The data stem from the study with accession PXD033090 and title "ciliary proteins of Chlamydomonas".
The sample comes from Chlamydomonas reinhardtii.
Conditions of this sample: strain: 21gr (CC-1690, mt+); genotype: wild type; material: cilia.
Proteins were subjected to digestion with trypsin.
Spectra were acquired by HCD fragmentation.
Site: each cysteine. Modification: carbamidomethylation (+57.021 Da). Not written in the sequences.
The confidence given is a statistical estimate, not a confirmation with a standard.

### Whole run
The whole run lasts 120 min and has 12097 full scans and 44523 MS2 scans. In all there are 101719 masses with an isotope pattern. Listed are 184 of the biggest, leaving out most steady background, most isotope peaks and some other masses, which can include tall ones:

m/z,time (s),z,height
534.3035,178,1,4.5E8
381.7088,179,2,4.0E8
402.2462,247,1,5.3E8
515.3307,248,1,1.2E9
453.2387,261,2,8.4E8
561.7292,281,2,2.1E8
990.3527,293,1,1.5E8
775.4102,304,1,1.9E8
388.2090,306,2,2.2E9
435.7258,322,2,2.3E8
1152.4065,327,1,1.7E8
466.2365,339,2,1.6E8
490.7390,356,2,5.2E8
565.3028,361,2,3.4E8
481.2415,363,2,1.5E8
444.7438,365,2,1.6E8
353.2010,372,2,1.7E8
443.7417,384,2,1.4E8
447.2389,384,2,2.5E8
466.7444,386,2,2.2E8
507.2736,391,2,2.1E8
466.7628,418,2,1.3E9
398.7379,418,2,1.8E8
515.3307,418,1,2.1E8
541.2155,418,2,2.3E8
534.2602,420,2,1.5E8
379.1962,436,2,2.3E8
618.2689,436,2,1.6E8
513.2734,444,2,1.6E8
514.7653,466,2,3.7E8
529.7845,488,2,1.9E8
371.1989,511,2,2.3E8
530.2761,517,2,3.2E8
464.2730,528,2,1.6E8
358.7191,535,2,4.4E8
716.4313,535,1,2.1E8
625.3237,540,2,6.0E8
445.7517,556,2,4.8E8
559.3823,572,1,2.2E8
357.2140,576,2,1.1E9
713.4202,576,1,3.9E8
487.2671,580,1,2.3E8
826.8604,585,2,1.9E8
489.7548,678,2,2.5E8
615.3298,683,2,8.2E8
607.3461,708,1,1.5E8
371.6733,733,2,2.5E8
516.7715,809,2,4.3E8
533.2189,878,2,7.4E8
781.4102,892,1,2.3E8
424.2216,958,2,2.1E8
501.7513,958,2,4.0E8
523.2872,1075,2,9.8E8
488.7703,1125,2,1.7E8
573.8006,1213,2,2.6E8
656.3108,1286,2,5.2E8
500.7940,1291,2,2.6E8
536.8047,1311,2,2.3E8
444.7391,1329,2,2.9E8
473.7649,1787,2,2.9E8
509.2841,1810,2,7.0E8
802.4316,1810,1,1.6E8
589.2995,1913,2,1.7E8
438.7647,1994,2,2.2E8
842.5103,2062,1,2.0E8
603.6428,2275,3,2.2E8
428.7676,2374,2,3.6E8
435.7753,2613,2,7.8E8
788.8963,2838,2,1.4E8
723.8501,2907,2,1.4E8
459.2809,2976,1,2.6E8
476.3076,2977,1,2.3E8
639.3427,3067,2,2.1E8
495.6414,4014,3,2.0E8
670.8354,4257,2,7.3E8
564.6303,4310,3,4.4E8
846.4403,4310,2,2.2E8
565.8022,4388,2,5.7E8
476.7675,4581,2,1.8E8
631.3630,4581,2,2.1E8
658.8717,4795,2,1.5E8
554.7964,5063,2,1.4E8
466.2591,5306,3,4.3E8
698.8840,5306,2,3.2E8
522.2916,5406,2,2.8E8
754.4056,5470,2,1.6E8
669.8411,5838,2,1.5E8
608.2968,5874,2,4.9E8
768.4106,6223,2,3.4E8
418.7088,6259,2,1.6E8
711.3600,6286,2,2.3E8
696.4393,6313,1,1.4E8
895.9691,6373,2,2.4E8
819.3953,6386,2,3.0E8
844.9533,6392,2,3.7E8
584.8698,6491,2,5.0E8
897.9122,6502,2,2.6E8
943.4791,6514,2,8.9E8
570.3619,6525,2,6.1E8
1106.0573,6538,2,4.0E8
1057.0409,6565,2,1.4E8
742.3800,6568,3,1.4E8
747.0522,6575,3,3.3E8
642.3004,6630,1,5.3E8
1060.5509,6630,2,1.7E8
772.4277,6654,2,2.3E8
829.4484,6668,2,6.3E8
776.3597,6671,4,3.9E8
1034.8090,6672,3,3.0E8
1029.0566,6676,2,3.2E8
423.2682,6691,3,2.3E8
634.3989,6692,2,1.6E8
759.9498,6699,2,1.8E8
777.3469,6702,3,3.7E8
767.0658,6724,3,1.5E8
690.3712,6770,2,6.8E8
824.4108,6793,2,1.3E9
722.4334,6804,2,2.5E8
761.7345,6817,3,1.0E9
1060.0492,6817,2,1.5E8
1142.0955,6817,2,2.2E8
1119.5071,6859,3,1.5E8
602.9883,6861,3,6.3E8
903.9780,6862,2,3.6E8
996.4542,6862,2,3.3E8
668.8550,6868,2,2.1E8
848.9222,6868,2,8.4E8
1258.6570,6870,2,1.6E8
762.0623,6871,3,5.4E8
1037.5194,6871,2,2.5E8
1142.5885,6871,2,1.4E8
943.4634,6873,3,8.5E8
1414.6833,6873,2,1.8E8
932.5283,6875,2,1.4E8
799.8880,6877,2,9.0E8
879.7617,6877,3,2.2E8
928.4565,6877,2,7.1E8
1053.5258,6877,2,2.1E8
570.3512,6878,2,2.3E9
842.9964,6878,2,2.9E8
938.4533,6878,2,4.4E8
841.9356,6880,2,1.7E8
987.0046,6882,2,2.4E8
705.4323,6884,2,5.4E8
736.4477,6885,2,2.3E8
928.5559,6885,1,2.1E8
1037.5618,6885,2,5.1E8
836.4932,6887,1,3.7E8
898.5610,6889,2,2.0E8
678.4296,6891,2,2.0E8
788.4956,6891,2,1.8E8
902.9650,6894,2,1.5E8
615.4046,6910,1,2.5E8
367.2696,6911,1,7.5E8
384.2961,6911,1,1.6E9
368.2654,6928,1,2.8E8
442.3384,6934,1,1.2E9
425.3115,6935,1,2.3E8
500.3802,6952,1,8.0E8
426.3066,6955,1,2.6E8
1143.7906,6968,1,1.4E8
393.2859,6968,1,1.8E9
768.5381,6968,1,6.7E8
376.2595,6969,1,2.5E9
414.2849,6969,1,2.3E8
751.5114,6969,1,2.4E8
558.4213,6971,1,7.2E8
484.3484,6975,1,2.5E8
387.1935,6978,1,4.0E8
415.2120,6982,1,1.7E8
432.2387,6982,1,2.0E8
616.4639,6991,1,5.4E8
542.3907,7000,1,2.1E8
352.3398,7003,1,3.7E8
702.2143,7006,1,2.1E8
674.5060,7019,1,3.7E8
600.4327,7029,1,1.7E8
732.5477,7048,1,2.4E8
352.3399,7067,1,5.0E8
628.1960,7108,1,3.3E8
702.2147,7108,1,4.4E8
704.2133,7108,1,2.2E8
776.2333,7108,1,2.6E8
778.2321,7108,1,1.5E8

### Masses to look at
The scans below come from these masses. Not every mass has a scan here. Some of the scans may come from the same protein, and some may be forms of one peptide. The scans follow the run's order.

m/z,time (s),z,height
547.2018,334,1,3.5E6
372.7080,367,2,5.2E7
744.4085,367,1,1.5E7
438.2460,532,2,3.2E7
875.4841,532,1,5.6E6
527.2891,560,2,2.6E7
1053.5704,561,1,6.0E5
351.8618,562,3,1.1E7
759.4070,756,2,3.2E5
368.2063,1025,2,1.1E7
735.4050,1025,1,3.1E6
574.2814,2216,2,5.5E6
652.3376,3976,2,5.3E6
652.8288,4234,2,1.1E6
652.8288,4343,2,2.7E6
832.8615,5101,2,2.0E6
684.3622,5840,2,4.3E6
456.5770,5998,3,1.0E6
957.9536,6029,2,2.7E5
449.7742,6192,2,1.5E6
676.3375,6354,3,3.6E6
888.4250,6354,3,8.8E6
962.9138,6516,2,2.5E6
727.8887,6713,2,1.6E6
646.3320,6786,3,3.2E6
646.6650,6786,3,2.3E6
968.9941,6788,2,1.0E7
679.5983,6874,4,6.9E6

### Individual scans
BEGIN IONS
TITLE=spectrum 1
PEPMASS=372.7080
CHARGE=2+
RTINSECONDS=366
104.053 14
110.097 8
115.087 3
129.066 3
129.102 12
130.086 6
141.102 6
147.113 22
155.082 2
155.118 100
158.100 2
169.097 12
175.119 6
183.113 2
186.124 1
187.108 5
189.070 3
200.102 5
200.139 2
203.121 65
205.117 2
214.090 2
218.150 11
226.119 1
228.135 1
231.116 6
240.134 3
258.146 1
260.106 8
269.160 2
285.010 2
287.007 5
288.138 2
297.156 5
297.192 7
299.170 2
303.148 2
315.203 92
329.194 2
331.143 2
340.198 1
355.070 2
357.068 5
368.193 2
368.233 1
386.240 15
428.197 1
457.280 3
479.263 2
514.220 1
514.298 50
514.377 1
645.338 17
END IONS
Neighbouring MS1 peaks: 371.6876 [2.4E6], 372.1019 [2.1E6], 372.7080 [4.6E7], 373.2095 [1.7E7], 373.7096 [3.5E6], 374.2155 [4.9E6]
Peptide matches:
1. VMGAAPAK - 99%
Peak labels: y3 at 315.203 | a2 at 203.121 | y6 at 514.298 | y1 at 147.113 | y7 at 645.338 | y4 at 386.240 | immonium M at 104.053 | y1-H2O at 129.102 | int(AP) at 169.097 | y2 at 218.150 | int(MGA) at 260.106 | y3-H2O at 297.192 | int(AP-CO) at 141.102 | y1-NH3 at 130.086 | b2 at 231.116 | int(GAA) at 200.102 | int(GAAP) at 297.156 | y5 at 457.280 | int(GA) at 129.066 | int(AAP) at 240.134 | int(MG) at 189.070 | int(MGAA) at 331.143 | y2-H2O at 200.139 | b3 at 288.138

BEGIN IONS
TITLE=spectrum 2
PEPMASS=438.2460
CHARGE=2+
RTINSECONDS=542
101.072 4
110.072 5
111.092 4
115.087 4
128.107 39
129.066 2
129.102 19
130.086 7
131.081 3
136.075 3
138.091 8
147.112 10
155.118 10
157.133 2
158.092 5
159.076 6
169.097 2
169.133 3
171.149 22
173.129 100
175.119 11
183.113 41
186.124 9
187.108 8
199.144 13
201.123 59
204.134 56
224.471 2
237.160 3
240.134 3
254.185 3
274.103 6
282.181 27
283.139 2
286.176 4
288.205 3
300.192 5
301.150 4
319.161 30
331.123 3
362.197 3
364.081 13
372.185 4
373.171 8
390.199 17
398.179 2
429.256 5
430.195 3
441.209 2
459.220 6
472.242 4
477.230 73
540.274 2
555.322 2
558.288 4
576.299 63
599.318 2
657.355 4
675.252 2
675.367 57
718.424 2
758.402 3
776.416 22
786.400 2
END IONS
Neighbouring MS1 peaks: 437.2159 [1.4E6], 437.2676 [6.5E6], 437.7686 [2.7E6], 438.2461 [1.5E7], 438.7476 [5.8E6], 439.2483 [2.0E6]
Peptide matches:
1. VTVVSADGK - 99%
Peak labels: a2 at 173.129 | y5 at 477.230 | y6 at 576.299 | b2 at 201.123 | y7 at 675.367 | y2 at 204.134 | b2-H2O at 183.113 | y3 at 319.161 | b3-H2O at 282.181 | y8 at 776.416 | int(VV-CO) at 171.149 | y1-H2O at 129.102 | y4 at 390.199 | int(VV) at 199.144 | y1 at 147.112 | y2-H2O at 186.124 | y2-NH3 at 187.108 | y4-NH3 at 373.171 | y1-NH3 at 130.086 | int(SAD) at 274.103 | int(SA) at 159.076 | y5-H2O at 459.220 | b3 at 300.192 | y6-H2O at 558.288 | y7-H2O at 657.355 | y3-H2O at 301.150 | y4-H2O at 372.185 | int(VVS) at 286.176 | int(SA-CO) at 131.081 | y8-H2O at 758.402 | int(SADG) at 331.123

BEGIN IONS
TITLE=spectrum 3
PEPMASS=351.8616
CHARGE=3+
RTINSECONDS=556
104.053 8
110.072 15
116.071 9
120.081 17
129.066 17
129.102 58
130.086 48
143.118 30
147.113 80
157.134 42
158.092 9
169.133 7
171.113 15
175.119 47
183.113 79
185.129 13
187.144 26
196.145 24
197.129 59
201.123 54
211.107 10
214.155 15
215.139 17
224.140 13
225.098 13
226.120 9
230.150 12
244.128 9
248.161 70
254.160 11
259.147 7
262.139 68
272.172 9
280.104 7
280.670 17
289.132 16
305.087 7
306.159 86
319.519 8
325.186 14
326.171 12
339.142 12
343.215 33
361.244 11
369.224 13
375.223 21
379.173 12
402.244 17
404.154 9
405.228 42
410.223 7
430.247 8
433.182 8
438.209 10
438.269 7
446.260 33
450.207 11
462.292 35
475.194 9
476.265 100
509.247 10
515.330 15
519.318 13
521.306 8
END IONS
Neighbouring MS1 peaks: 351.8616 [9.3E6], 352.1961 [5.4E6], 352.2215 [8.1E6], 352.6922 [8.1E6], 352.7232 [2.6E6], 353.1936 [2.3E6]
Peptide matches:
1. NSHVAVAIDK - 99%
Peak labels: y1 at 147.113 | y2 at 262.139 | y1-H2O at 129.102 | y1-NH3 at 130.086 | y4 at 446.260 | y3 at 375.223 | immonium H at 110.072 | b3 at 339.142 | b4 at 438.209 | b5 at 509.247 | y2-H2O at 244.128

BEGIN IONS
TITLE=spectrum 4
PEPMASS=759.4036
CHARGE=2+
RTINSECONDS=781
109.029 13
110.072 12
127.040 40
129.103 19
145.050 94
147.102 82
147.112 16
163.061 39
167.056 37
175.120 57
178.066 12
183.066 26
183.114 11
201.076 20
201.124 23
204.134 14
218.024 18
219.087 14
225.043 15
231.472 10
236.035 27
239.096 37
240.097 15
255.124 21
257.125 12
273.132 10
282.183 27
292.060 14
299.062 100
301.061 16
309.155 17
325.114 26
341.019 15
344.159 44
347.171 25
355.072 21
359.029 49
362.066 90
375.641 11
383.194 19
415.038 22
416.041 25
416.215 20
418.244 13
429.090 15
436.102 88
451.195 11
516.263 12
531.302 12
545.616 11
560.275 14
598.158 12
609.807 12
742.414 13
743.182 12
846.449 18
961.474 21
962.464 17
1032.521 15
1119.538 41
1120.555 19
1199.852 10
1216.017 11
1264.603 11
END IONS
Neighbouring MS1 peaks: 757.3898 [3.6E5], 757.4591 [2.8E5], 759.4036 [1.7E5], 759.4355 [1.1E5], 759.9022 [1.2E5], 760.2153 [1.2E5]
Relative to scan 2, the neutral mass is about 642.32 Da heavier. Recurring here: that scan's b2. Moved by the same mass: that scan's y2 to 846.449 (y8 here), y3 to 961.474 (y9 here), y4 to 1032.521 (y10 here), y5 to 1119.538 (y11 here).
Peptide matches:
1. VTVVSADGKNEGVSR - 99%
Peak labels: y1 at 175.120 | y11 at 1119.538 | b3-H2O at 282.183 | b2 at 201.124 | y9 at 961.474 | y8 at 846.449 | y10 at 1032.521 | y11++ at 560.275 | y4 at 418.244 | y12++ at 609.807 | b2-H2O at 183.114

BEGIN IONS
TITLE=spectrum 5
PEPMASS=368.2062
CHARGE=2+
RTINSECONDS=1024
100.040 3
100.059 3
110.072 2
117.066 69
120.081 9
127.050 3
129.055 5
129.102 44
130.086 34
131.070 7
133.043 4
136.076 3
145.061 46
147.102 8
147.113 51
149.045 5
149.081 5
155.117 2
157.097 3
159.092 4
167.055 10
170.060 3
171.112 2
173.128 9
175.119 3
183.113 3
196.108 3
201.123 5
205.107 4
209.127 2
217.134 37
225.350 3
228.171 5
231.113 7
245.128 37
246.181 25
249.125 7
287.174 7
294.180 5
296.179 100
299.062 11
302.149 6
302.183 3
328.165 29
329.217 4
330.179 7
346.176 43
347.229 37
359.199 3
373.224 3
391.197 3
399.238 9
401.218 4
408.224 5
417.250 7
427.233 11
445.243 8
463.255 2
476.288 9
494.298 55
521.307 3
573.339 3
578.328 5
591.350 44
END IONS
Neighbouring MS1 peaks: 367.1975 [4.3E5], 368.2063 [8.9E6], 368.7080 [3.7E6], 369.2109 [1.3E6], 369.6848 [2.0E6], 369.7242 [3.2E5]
Peptide matches:
1. GSPFTVK - 90%
Peak labels: y5++ at 296.179 | a2 at 117.066 | y4 at 494.298 | y1 at 147.113 | b2 at 145.061 | y1-H2O at 129.102 | y5 at 591.350 | int(PFT) at 346.176 | int(PF-CO) at 217.134 | int(PF) at 245.128 | y3 at 347.229 | y1-NH3 at 130.086 | int(PFT-H2O) at 328.165 | y2 at 246.181 | int(TV-CO) at 173.128 | y4-H2O at 476.288 | immonium F at 120.081 | int(PFTV) at 445.243 | y5-H2O++ at 287.174 | int(FT-H2O) at 231.113 | int(FT) at 249.125 | y2-H2O at 228.171 | int(TV) at 201.123 | y3-H2O at 329.217 | y5-H2O at 573.339 | b2-H2O at 127.050 | int(TV-H2O) at 183.113 | precursor-H2O++ at 359.199

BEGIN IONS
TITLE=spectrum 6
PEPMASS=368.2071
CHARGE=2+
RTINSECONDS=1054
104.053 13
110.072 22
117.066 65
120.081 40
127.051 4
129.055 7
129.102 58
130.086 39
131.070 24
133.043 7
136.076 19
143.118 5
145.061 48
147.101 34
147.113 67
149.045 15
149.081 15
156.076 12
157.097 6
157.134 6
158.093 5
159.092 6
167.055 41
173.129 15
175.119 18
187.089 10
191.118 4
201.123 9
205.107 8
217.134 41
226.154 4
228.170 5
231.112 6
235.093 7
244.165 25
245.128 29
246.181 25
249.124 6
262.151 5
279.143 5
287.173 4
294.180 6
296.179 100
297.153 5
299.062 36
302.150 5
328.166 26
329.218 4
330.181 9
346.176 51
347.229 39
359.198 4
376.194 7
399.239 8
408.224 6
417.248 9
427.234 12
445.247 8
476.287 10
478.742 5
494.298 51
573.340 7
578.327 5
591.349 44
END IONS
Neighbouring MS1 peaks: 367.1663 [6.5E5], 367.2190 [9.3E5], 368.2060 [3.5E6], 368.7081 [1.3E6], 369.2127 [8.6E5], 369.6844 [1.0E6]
The same precursor as scan 5. The peaks in common include scan 5's b2, y1, y2, y3, y4, y5 and y5++.
Peptide matches:
1. GSPFTVK - 90%
Peak labels: y5++ at 296.179 | y1 at 147.113 | a2 at 117.066 | y1-H2O at 129.102 | y4 at 494.298 | int(PFT) at 346.176 | b2 at 145.061 | y5 at 591.349 | int(PF-CO) at 217.134 | immonium F at 120.081 | y3 at 347.229 | y1-NH3 at 130.086 | int(PF) at 245.128 | int(PFT-H2O) at 328.166 | y2 at 246.181 | int(TV-CO) at 173.129 | y4-H2O at 476.287 | int(TV) at 201.123 | int(PFTV) at 445.247 | y5-H2O at 573.340 | int(FT) at 249.124 | int(FT-H2O) at 231.112 | y2-H2O at 228.170 | y5-H2O++ at 287.173 | precursor-H2O++ at 359.198 | b2-H2O at 127.051 | y3-H2O at 329.218

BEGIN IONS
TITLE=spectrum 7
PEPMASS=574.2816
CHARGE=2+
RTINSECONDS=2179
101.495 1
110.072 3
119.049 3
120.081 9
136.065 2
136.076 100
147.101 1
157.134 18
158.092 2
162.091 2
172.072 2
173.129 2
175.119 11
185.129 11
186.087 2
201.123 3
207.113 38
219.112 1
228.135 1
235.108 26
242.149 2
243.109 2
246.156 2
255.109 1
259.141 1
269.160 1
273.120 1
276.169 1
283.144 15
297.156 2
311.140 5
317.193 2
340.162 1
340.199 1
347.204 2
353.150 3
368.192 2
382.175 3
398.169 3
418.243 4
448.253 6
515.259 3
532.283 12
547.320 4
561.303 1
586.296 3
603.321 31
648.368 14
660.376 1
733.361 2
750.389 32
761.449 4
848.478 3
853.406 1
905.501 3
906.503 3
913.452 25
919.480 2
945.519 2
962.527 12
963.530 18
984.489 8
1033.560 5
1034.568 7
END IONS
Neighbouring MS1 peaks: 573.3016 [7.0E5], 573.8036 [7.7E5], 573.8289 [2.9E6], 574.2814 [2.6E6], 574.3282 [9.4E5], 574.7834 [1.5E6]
Peptide matches:
1. YAYFANTAAR - 99%
Peak labels: immonium Y at 136.076 | a2 at 207.113 | y7 at 750.389 | y6 at 603.321 | b2 at 235.108 | y8 at 913.452 | int(YF-CO) at 283.144 | y5 at 532.283 | y1 at 175.119 | immonium F at 120.081 | y9 at 984.489 | int(YF) at 311.140 | y4 at 418.243 | b3 at 398.169 | int(AYF) at 382.175 | y5-NH3 at 515.259 | y6-NH3 at 586.296 | y1-NH3 at 158.092 | y3 at 317.193 | y7-NH3 at 733.361 | int(AN) at 186.087 | y2 at 246.156 | int(FA) at 219.112
Probably co-isolated: LAGGSITVTATR, charge 2, m/z 573.83; its peaks: b2 at 185.129 | b3 at 242.149 | y2 at 276.169 | y3 at 347.204 | y4 at 448.253 | y5 at 547.320 | y6 at 648.368 | y7 at 761.449 | y8 at 848.478 | y9 at 905.501 | y10 at 962.527 | y11 at 1033.560

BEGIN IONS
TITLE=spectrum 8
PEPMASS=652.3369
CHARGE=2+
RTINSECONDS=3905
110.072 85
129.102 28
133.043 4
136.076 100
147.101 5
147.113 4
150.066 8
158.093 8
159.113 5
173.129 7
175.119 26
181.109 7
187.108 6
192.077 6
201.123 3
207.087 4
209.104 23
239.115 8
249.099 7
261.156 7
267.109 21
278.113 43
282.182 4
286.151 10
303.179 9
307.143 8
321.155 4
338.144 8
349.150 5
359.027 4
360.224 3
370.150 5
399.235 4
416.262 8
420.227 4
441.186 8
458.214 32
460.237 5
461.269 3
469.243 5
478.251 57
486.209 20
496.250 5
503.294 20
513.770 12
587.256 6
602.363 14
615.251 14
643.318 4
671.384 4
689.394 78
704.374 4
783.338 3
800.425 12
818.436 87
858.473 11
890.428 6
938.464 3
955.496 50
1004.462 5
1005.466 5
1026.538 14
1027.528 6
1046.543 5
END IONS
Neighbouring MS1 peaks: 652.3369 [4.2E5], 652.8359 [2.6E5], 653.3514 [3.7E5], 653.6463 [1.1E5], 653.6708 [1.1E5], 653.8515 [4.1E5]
Peptide matches:
1. VSINGEGWTVNK - 90%
Peak labels: y1-H2O at 129.102 | y2 at 261.156 | b2 at 187.108 | y8 at 890.428 | a2 at 159.113 | y9 isotope at 1005.466 | y9 at 1004.462 | y1 at 147.113 | b3-H2O at 282.182 | precursor-H2O++ at 643.318 | y6 at 704.374 | y4 at 461.269 | y3 at 360.224

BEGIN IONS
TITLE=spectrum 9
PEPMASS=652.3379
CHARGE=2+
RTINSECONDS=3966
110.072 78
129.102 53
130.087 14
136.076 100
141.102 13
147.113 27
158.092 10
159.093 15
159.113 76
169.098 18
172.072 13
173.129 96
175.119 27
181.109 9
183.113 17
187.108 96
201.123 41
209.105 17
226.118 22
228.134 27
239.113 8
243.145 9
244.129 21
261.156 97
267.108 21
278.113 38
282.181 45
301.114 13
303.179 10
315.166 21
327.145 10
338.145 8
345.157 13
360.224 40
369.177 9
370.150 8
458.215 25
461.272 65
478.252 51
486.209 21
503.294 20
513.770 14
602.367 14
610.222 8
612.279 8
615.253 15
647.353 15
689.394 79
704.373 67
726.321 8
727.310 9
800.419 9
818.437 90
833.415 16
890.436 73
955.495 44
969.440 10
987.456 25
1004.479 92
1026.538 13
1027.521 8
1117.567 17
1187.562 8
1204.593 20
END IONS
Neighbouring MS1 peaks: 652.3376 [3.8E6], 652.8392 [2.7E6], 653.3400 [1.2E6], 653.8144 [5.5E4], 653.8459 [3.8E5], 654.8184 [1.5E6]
The same precursor as scan 8. The peaks in common include scan 8's b2, y1, y2, y3, y4, y6, y8 and y9.
Peptide matches:
1. VSINGEGWTVNK - 99%
Peak labels: y2 at 261.156 | int(SI-CO) at 173.129 | b2 at 187.108 | y9 at 1004.479 | a2 at 159.113 | y8 at 890.436 | y6 at 704.373 | y4 at 461.272 | y1-H2O at 129.102 | b3-H2O at 282.181 | int(SI) at 201.123 | y3 at 360.224 | int(IN) at 228.134 | y1 at 147.113 | y9-NH3 at 987.456 | y2-NH3 at 244.129 | int(SIN) at 315.166 | y11 at 1204.593 | b2-H2O at 169.098 | int(SI-H2O) at 183.113 | y10 at 1117.567 | y7 at 833.415 | immonium W at 159.093 | y5 at 647.353 | y1-NH3 at 130.087 | int(NGE) at 301.114 | int(NG) at 172.072 | int(GWT) at 345.157 | int(GWT-H2O) at 327.145 | y2-H2O at 243.145 | y11-NH3 at 1187.562

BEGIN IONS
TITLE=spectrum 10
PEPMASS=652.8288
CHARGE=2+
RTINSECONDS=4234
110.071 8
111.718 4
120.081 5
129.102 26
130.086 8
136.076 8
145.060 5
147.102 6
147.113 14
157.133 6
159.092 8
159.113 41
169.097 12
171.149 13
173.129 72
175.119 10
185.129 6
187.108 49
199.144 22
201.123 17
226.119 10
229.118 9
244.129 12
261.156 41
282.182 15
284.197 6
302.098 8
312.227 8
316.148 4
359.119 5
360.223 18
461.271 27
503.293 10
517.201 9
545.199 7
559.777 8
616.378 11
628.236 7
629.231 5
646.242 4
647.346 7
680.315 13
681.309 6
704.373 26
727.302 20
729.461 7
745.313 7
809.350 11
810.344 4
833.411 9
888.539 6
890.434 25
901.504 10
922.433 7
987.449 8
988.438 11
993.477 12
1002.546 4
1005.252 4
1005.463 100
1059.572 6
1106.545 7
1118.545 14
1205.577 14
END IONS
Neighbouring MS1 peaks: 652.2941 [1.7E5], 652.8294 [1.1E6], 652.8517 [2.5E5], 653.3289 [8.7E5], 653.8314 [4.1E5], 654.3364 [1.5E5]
Compared with scan 9, this peptide measures about 0.98 Da heavier. Recurring here: scan 9's y1, y2, y3, y4, y5, y6, y7 and y8. Moved by the same mass: scan 9's y9 to 1005.463, y10 to 1118.545, y11 to 1205.577.
Peptide matches:
1. VSIN(+0.98)GEGWTVNK - 99%
Peak labels: y9 at 1005.463 | int(SI-CO) at 173.129 | b2 at 187.108 | a2 at 159.113 | y2 at 261.156 | y4 at 461.271 | y6 at 704.373 | y1-H2O at 129.102 | y8 at 890.434 | y3 at 360.223 | int(SI) at 201.123 | b3-H2O at 282.182 | y10 at 1118.545 | y11 at 1205.577 | y1 at 147.113 | b2-H2O at 169.097 | y2-NH3 at 244.129 | y9-NH3 at 988.438 | y7 at 833.411 | int(IN(+0.98)) at 229.118 | int(N(+0.98)GE) at 302.098 | y10++ at 559.777 | immonium W at 159.092 | y1-NH3 at 130.086 | y9-H2O at 987.449 | y5 at 647.346 | int(N(+0.98)GEG) at 359.119 | int(SIN(+0.98)) at 316.148

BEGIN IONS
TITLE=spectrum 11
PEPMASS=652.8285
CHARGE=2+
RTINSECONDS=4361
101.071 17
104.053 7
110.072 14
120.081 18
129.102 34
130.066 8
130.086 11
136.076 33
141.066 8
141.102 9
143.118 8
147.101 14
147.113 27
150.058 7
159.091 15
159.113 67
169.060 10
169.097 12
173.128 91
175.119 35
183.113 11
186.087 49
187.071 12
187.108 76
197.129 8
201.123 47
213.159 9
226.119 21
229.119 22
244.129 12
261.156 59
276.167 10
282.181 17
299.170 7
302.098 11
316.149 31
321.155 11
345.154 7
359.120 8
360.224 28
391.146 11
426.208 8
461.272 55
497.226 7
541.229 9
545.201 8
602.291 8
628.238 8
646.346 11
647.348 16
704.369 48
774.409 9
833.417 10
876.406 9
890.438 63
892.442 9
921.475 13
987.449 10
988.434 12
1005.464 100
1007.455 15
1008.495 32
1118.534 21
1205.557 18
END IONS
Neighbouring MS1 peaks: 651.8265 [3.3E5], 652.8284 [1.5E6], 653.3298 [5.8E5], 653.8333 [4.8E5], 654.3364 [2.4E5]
The same precursor as scan 10, but 2 min later. Shared peaks include that scan's y2, y3, y4, y5, y6, y7, y8 and y9.
Peptide matches:
1. VSIN(+0.98)GEGWTVNK - 99%
Peak labels: y9 at 1005.464 | int(SI-CO) at 173.128 | b2 at 187.108 | a2 at 159.113 | y8 at 890.438 | y2 at 261.156 | y4 at 461.272 | y6 at 704.369 | int(SI) at 201.123 | y1-H2O at 129.102 | int(SIN(+0.98)) at 316.149 | y3 at 360.224 | y1 at 147.113 | int(IN(+0.98)) at 229.119 | b3-H2O at 282.181 | y5 at 647.348 | immonium W at 159.091 | y2-NH3 at 244.129 | int(GE) at 187.071 | b2-H2O at 169.097 | y9-NH3 at 988.434 | y1-NH3 at 130.086 | int(N(+0.98)GE) at 302.098 | int(SI-H2O) at 183.113 | y9-H2O at 987.449 | y7 at 833.417 | int(GE-H2O) at 169.060 | int(N(+0.98)GEG) at 359.120 | int(GWT) at 345.154

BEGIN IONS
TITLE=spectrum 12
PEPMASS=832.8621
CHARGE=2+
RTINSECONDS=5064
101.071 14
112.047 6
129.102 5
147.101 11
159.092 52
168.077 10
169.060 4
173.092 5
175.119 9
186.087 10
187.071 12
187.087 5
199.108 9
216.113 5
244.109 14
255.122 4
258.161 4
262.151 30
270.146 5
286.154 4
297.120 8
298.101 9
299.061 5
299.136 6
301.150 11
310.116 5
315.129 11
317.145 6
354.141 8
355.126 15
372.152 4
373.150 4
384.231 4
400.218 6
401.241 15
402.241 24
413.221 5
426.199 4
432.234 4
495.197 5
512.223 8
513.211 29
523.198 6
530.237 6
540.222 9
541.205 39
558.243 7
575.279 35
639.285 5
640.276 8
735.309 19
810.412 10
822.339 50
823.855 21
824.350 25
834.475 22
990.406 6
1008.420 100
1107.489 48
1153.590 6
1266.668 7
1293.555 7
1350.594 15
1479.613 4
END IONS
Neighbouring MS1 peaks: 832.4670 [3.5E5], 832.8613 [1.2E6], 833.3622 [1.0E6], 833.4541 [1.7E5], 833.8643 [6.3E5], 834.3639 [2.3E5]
Peptide matches:
1. QGEGWVWSCPSESR - 99%
Peak labels: y8 at 1008.420 | immonium W at 159.092 | y7 at 822.339 | y9 at 1107.489 | b5-NH3 at 541.205 | y5 at 575.279 | y2 at 262.151 | precursor-NH3++ at 824.350 | precursor-H2O++ at 823.855 | y6 at 735.309 | b4-NH3 at 355.126 | y11 at 1350.594 | int(GW) at 244.109 | a1 at 101.071 | int(GE) at 187.071 | b3 at 315.129 | b2 at 186.087 | b2-H2O at 168.077 | b5-H2O at 540.222 | y1 at 175.119 | b3-NH3 at 298.101 | b4-H2O at 354.141 | b3-H2O at 297.120 | b6-NH3 at 640.276 | y8-H2O at 990.406 | int(GW-CO) at 216.113 | b6-H2O at 639.285 | int(EGW) at 373.150 | b4 at 372.152 | b2-NH3 at 169.060 | int(WV) at 286.154 | int(WV-CO) at 258.161

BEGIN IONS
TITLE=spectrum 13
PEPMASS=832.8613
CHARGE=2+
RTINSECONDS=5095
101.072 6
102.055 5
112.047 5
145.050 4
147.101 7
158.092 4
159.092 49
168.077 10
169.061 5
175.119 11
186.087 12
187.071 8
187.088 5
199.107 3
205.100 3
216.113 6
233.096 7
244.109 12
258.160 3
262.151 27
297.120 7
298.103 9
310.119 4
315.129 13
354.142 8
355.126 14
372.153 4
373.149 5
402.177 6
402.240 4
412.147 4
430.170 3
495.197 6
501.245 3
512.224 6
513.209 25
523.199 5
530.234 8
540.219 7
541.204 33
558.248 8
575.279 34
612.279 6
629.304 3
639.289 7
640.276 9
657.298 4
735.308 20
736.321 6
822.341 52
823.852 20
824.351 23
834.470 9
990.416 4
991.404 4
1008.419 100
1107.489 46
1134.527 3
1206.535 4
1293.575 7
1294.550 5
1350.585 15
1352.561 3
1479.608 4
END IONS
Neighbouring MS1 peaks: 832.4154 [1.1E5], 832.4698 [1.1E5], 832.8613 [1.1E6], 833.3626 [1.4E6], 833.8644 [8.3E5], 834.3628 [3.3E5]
The same precursor as scan 12. Shared peaks include scan 12's y1, y2, y5, y6, y7, y8, y9 and y11.
Peptide matches:
1. QGEGWVWSCPSESR - 99%
Peak labels: y8 at 1008.419 | y7 at 822.341 | immonium W at 159.092 | y9 at 1107.489 | y5 at 575.279 | b5-NH3 at 541.204 | y2 at 262.151 | precursor-NH3++ at 824.351 | y6 at 735.308 | precursor-H2O++ at 823.852 | y11 at 1350.585 | b4-NH3 at 355.126 | b3 at 315.129 | int(GW) at 244.109 | b2 at 186.087 | y1 at 175.119 | b2-H2O at 168.077 | b6-NH3 at 640.276 | b3-NH3 at 298.103 | int(GE) at 187.071 | y5-NH3 at 558.248 | b4-H2O at 354.142 | b5-H2O at 540.219 | y10 at 1293.575 | b3-H2O at 297.120 | b6-H2O at 639.289 | a1 at 101.072 | int(GW-CO) at 216.113 | int(EGW) at 373.149 | b2-NH3 at 169.061 | immonium E at 102.055 | b4 at 372.153 | a2 at 158.092 | b6 at 657.298 | y8-H2O at 990.416 | a6 at 629.304 | int(GEGW) at 430.170

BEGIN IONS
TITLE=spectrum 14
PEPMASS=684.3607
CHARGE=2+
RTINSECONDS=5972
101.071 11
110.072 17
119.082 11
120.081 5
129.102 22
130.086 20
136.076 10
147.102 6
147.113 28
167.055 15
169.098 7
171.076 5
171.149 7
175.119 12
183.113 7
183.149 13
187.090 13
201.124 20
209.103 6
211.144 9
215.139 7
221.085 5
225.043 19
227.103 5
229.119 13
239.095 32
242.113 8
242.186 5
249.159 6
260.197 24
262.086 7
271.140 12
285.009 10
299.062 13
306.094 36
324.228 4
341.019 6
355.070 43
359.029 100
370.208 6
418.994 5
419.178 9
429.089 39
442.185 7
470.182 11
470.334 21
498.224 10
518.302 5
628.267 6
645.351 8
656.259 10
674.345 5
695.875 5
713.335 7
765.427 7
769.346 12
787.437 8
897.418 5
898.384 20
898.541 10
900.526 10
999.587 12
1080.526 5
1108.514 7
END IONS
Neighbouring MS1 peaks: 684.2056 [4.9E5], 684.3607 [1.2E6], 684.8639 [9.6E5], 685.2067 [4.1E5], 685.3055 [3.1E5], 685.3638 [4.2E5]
Peptide matches:
1. TCAHWLEPILK - 99%
Peak labels: y1 at 147.113 | y2 at 260.197 | y1-H2O at 129.102 | y4 at 470.334 | b7 at 898.384 | y1-NH3 at 130.086 | immonium H at 110.072 | b6 at 769.346 | b4 at 470.182 | y7 at 898.541 | b5 at 656.259 | b8++ at 498.224 | b9 at 1108.514 | b2 at 262.086 | a4 at 442.185 | a5 at 628.267 | y8++ at 518.302 | y2-H2O at 242.186 | a9 at 1080.526 | int(PIL) at 324.228

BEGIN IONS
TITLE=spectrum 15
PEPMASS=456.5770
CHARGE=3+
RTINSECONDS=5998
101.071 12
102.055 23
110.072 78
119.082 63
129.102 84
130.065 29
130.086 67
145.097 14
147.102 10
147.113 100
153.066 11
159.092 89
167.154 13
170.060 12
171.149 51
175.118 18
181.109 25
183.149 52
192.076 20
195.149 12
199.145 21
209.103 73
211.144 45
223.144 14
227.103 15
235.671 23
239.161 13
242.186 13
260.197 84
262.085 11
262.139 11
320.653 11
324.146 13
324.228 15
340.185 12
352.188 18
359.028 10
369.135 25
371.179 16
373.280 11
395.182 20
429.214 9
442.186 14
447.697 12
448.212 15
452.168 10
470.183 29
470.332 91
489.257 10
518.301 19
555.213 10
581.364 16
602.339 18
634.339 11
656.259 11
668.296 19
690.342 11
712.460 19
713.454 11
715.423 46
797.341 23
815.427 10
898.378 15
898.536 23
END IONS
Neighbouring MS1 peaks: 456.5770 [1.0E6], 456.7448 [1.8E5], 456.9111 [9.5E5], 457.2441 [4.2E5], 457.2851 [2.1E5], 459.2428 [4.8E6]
The same neutral mass as scan 14, in a different charge state and at about the same time. Recurring here: scan 14's b4, b5, b7, y1, y2, y4, y7 and y8++.
Peptide matches:
1. TCAHWLEPILK - 99%
Peak labels: y1 at 147.113 | y4 at 470.332 | immonium W at 159.092 | y2 at 260.197 | y1-H2O at 129.102 | immonium H at 110.072 | int(AH) at 209.103 | y1-NH3 at 130.086 | int(PI-CO) at 183.149 | int(PI) at 211.144 | b4 at 470.183 | int(CAH) at 369.135 | int(AH-CO) at 181.109 | immonium E at 102.055 | y4++ at 235.671 | y7 at 898.536 | int(AHW) at 395.182 | y6 at 712.460 | y8++ at 518.301 | y5-H2O at 581.364 | int(PIL) at 324.228 | int(EP) at 227.103 | b7 at 898.378 | a4 at 442.186 | int(HW) at 324.146 | y2-H2O at 242.186 | int(LEP) at 340.185 | b2 at 262.085 | y3 at 373.280 | b5 at 656.259 | b4-H2O at 452.168 | int(CAHW) at 555.213 | int(WLE) at 429.214

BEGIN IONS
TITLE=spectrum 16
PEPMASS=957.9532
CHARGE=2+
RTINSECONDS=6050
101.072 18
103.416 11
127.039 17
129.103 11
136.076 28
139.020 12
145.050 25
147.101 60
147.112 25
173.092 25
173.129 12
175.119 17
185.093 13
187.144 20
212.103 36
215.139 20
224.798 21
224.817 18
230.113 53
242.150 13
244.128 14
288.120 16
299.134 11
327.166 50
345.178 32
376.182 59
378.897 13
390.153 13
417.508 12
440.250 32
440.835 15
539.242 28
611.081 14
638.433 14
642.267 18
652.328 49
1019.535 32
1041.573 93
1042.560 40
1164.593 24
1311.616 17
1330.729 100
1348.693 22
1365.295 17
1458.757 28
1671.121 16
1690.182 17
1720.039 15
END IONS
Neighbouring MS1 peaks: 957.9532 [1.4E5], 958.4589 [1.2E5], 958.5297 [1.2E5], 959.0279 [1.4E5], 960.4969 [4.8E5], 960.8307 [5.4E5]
Peptide matches:
1. GATICTM(+15.99)GNELVLYGGDK - 90%
Peak labels: y4 at 376.182 | b3 at 230.113 | y6 at 652.328 | b3-H2O at 212.103 | y5 at 539.242 | immonium Y at 136.076 | y1 at 147.112 | y11 at 1164.593 | a2 at 101.072 | y12 at 1311.616 | y2-H2O at 244.128 | y1-H2O at 129.103

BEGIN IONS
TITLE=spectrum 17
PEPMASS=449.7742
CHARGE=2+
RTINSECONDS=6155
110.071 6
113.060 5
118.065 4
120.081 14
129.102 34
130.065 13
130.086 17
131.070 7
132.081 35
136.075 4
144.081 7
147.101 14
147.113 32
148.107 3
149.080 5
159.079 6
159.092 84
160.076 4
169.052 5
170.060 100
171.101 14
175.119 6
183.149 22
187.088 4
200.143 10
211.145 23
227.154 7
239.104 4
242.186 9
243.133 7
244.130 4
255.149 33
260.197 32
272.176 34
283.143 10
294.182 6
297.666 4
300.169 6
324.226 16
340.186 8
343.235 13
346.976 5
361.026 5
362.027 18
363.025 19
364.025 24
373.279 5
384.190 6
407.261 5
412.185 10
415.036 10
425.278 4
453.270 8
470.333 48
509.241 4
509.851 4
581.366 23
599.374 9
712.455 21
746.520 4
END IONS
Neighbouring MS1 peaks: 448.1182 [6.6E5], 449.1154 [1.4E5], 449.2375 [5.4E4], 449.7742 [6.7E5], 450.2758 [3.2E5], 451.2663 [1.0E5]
Compared with scan 14, this peptide measures about 469.17 Da lighter. Recurring here: that scan's y1, y2 and y4. Shifted by that mass: that scan's b6 to 300.169 (b2 here).
Peptide matches:
1. WLEPILK - 99%
Peak labels: immonium W at 159.092 | y4 at 470.333 | y1-H2O at 129.102 | a2 at 272.176 | y2 at 260.197 | y1 at 147.113 | y5-H2O at 581.366 | y6 at 712.455 | y1-NH3 at 130.086 | int(PIL) at 324.226 | y5 at 599.374 | y2-H2O at 242.186 | int(LEP) at 340.186 | int(LEPI) at 453.270 | y4-NH3++ at 227.154 | b2 at 300.169 | y3 at 373.279

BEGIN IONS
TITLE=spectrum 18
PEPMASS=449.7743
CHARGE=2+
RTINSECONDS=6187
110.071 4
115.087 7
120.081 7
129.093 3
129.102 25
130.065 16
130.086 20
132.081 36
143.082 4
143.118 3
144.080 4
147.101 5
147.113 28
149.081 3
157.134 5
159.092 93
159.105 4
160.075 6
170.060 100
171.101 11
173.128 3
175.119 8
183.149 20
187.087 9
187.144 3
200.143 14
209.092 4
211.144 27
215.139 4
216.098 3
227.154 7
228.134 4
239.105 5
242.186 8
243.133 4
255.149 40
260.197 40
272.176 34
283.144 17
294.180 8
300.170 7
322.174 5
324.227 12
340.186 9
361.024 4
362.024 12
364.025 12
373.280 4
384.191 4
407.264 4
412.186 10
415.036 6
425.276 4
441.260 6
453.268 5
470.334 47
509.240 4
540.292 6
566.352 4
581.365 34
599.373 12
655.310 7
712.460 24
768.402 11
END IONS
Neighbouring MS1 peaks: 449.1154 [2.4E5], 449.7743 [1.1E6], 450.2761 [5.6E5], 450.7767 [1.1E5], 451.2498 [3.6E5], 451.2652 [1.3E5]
The same precursor as scan 17. Shared peaks include scan 17's b2, y1, y2, y3, y4, y5 and y6.
Peptide matches:
1. WLEPILK - 99%
Peak labels: immonium W at 159.092 | y4 at 470.334 | y2 at 260.197 | y5-H2O at 581.365 | a2 at 272.176 | y1 at 147.113 | y1-H2O at 129.102 | y6 at 712.460 | y1-NH3 at 130.086 | int(PIL) at 324.227 | y5 at 599.373 | int(LEP) at 340.186 | y2-H2O at 242.186 | y4-NH3++ at 227.154 | b2 at 300.170 | precursor-NH3++ at 441.260 | int(LEPI) at 453.268 | int(LEP-H2O) at 322.174 | y3 at 373.280

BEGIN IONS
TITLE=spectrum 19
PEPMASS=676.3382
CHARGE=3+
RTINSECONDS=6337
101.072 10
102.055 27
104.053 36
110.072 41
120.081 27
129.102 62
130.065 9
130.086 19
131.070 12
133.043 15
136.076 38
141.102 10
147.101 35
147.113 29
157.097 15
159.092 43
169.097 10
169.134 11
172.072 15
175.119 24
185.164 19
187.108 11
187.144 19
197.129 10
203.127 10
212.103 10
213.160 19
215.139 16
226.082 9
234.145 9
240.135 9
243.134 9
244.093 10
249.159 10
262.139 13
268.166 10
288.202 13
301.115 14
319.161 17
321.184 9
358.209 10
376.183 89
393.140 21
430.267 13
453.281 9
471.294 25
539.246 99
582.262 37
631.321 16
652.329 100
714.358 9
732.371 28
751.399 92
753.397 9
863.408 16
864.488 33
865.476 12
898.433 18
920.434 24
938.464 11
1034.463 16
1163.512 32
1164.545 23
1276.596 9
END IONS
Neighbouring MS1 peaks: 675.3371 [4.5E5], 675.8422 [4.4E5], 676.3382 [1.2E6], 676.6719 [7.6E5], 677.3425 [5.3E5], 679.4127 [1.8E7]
Relative to scan 16, this peptide measures about 112.10 Da heavier. The peaks in common include that scan's y1, y4, y5 and y6.
Peptide matches:
1. KGATICTMGNELVLYGGDK - 99%
Peak labels: y6 at 652.329 | y5 at 539.246 | y7 at 751.399 | y4 at 376.183 | y1-H2O at 129.102 | immonium Y at 136.076 | b11++ at 582.262 | immonium M at 104.053 | y8 at 864.488 | b11 at 1163.512 | y1 at 147.113 | b7 at 732.371 | immonium E at 102.055 | b3-H2O++ at 120.081 | b5 at 471.294 | b9 at 920.434 | int(YGGD) at 393.140 | y1-NH3 at 130.086 | int(LV-CO) at 185.164 | int(TI-CO) at 187.144 | int(LV) at 213.160 | y3 at 319.161 | int(TI) at 215.139 | b6 at 631.321 | b8 at 863.408 | int(GN) at 172.072 | immonium C(cam) at 133.043 | int(GNE) at 301.115 | y2 at 262.139 | int(TI-H2O) at 197.129 | int(NE) at 244.093 | b2-NH3 at 169.097 | b4 at 358.209 | b12 at 1276.596 | b3-NH3 at 240.135 | b5-H2O at 453.281 | int(NE-H2O) at 226.082 | int(EL) at 243.134 | b7-H2O at 714.358

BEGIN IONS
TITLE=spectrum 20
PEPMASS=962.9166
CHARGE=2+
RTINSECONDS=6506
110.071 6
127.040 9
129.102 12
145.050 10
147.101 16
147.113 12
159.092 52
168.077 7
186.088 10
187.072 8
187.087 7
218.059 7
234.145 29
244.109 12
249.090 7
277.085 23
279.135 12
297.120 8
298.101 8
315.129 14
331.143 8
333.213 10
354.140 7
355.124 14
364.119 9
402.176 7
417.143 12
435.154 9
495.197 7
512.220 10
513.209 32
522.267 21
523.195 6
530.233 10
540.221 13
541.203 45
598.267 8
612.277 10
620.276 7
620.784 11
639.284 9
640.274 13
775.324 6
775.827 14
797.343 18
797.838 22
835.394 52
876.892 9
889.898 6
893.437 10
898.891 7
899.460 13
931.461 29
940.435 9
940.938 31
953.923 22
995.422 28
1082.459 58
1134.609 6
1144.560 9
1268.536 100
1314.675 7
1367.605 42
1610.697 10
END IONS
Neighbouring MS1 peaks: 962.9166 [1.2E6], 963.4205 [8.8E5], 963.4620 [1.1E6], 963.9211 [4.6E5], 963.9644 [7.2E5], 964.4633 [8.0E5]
Relative to scan 12, the neutral mass is about 260.11 Da heavier. Recurring here: that scan's b2 and b3. Moved by the same mass: scan 12's y2 to 522.267 (y4 here), y5 to 835.394 (y7 here), y6 to 995.422 (y8 here), y7 to 1082.459 (y9 here), y8 to 1268.536 (y10 here).
Peptide matches:
1. QGEGWVWSCPSESRPY - 99%
Peak labels: y10 at 1268.536 | y9 at 1082.459 | y7 at 835.394 | immonium W at 159.092 | b5-NH3 at 541.203 | y11 at 1367.605 | y8 at 995.422 | precursor-H2O++ at 953.923 | y13-NH3++ isotope at 797.838 | y4 at 522.267 | y13-NH3++ at 797.343 | b4-NH3 at 355.124 | b3 at 315.129 | b5-H2O at 540.221 | b6-NH3 at 640.274 | int(GW) at 244.109 | y2 at 279.135 | b2 at 186.088 | y13 at 1610.697 | b6-H2O at 639.284 | int(GE) at 187.072 | b3-NH3 at 298.101 | b3-H2O at 297.120 | b2-H2O at 168.077 | b4-H2O at 354.140 | y15++ at 898.891

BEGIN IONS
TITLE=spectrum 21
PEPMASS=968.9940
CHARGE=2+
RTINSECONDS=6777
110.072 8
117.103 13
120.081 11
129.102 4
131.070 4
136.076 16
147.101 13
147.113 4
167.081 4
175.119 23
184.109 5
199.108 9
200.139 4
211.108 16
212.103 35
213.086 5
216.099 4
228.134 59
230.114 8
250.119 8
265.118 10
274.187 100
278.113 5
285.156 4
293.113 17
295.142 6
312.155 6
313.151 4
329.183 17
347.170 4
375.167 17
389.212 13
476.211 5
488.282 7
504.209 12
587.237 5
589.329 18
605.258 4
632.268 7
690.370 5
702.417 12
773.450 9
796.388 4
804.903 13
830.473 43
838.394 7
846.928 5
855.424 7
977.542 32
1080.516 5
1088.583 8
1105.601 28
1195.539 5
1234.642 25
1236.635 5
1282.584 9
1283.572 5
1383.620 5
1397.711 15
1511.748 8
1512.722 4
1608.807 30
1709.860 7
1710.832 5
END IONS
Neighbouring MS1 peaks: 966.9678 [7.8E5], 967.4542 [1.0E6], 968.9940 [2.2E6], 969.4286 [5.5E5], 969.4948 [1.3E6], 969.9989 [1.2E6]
Peptide matches:
1. VQTPNYEQFGALTVDVR - 99%
Peak labels: y2 at 274.187 | b2 at 228.134 | y8 at 830.473 | int(PN) at 212.103 | y9 at 977.542 | y14 at 1608.807 | y10 at 1105.601 | y11 at 1234.642 | y1 at 175.119 | y5 at 589.329 | b3 at 329.183 | int(PNY) at 375.167 | b2-NH3 at 211.108 | immonium Y at 136.076 | y12 at 1397.711 | y3 at 389.212 | y14++ at 804.903 | int(PNYE) at 504.209 | y6 at 702.417 | immonium F at 120.081 | y7 at 773.450 | int(TP) at 199.108 | int(QT) at 230.114 | int(NY-CO) at 250.119 | y10-NH3 at 1088.583 | y13 at 1511.748 | int(PNYEQ) at 632.268 | y15++ at 855.424 | y4 at 488.282 | y15 at 1709.860 | int(TPN-H2O) at 295.142 | b3-NH3 at 312.155 | int(TPNY) at 476.211 | int(PN-CO) at 184.109 | int(NY) at 278.113 | int(TPN) at 313.151 | a2 at 200.139 | y14-NH3++ at 796.388
Probably co-isolated: YEFNTSDLECSAMTLR, charge 2, m/z 968.93; its peaks: b2 at 293.113 | y7 at 838.394 | y9 at 1080.516 | y10 at 1195.539 | y11 at 1282.584 | y12 at 1383.620

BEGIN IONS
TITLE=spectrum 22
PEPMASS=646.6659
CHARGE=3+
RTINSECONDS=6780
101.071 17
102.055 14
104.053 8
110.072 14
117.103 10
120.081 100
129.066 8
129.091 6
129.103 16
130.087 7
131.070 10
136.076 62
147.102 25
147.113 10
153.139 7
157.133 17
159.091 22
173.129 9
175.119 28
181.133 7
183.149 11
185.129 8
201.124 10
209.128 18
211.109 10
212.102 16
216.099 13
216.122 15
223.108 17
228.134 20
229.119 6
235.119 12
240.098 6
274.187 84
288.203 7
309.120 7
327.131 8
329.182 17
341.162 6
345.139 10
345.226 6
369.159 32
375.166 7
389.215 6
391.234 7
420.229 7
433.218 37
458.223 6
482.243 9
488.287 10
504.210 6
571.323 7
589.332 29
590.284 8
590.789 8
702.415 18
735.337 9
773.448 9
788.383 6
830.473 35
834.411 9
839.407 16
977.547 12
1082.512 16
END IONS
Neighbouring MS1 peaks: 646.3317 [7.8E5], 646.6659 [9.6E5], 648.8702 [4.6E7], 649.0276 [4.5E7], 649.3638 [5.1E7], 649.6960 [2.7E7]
Peptide matches:
1. VQTPNYEQFGALTVDVR selected as M+1 - 99%
Peak labels: immonium F at 120.081 | y2 at 274.187 | immonium Y at 136.076 | y8 at 830.473 | y5 at 589.332 | y1 at 175.119 | b2 at 228.134 | y6 at 702.415 | int(AL-CO) at 157.133 | b3 at 329.182 | immonium Q at 101.071 | int(PN) at 212.102 | immonium E at 102.055 | y9 at 977.547 | int(TV) at 201.124 | b2-NH3 at 211.109 | y4 at 488.287 | int(TV-CO) at 173.129 | y7 at 773.448 | int(GA) at 129.066 | int(AL) at 185.129 | int(PNY) at 375.166 | y5-H2O at 571.323 | y3 at 389.215 | int(PNYE) at 504.210

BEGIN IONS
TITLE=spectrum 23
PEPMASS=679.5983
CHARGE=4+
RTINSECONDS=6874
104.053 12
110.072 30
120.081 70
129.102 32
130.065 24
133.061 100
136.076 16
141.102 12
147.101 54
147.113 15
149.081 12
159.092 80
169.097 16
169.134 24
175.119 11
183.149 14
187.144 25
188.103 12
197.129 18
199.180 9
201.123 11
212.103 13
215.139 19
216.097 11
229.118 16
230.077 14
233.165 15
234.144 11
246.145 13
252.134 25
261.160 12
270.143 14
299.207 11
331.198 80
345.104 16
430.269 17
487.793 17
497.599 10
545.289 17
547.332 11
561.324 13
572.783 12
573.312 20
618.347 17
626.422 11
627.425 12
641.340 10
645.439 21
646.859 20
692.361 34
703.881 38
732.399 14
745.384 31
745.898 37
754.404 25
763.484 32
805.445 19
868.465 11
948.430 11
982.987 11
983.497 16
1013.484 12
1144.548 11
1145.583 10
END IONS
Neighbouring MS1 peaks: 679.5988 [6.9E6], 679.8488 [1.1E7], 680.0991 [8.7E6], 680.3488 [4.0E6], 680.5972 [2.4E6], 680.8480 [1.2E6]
Peptide matches:
1. LFLHGGMDAASKPLNDGWLFDVPSK - 90%
Peak labels: immonium W at 159.092 | y3 at 331.198 | immonium F at 120.081 | y6 at 692.361 | y1-H2O at 129.102 | immonium H at 110.072 | y7 at 805.445 | y4 at 430.269 | y5 at 545.289 | y1 at 147.113 | a2 at 233.165 | immonium M at 104.053 | b2 at 261.160 | b10 at 1013.484 | y2 at 234.144

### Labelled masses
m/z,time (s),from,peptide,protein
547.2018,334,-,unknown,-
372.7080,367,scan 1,VMGAAPAK,ODA11
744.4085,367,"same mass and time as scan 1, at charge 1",VMGAAPAK,ODA11
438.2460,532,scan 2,VTVVSADGK,ODA11
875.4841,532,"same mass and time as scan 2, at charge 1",VTVVSADGK,ODA11
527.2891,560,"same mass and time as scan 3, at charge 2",NSHVAVAIDK,ODA11
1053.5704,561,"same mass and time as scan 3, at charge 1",NSHVAVAIDK,ODA11
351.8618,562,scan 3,NSHVAVAIDK,ODA11
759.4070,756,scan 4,VTVVSADGKNEGVSR,ODA11
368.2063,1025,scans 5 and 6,GSPFTVK,ODA11
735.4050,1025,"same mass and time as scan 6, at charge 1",GSPFTVK,ODA11
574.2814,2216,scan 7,YAYFANTAAR,ODA11
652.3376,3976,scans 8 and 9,VSINGEGWTVNK,ODA11
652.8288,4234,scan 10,VSIN(+0.98)GEGWTVNK,ODA11
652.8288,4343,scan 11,VSIN(+0.98)GEGWTVNK,ODA11
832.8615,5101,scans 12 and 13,QGEGWVWSCPSESR,ODA11
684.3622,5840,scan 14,TCAHWLEPILK,ODA11
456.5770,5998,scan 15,TCAHWLEPILK,ODA11
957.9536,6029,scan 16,GATICTM(+15.99)GNELVLYGGDK,ODA11
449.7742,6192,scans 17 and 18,WLEPILK,ODA11
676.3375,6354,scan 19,KGATICTMGNELVLYGGDK,ODA11
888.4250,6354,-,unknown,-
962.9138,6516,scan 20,QGEGWVWSCPSESRPY,ODA11
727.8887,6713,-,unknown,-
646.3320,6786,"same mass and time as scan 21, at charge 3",VQTPNYEQFGALTVDVR,ODA11
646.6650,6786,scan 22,VQTPNYEQFGALTVDVR selected as M+1,ODA11
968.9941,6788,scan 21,VQTPNYEQFGALTVDVR,ODA11
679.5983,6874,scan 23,LFLHGGMDAASKPLNDGWLFDVPSK,ODA11

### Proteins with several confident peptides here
- Scans 1, 2, 3, 4, 5, 6, 7, 8, 9, 10, 11, 12, 13, 14, 15, 16, 17, 18, 19, 20, 21, 22 and 23: 15 peptides of Dynein alpha chain, flagellar outer arm (ODA11, Q39610). These scans cover residues 391-419, 422-431, 473-487, 527-533, 543-550, 552-570, 634-649, 739-748, 774-784 and 865-889 of its 4499 residues.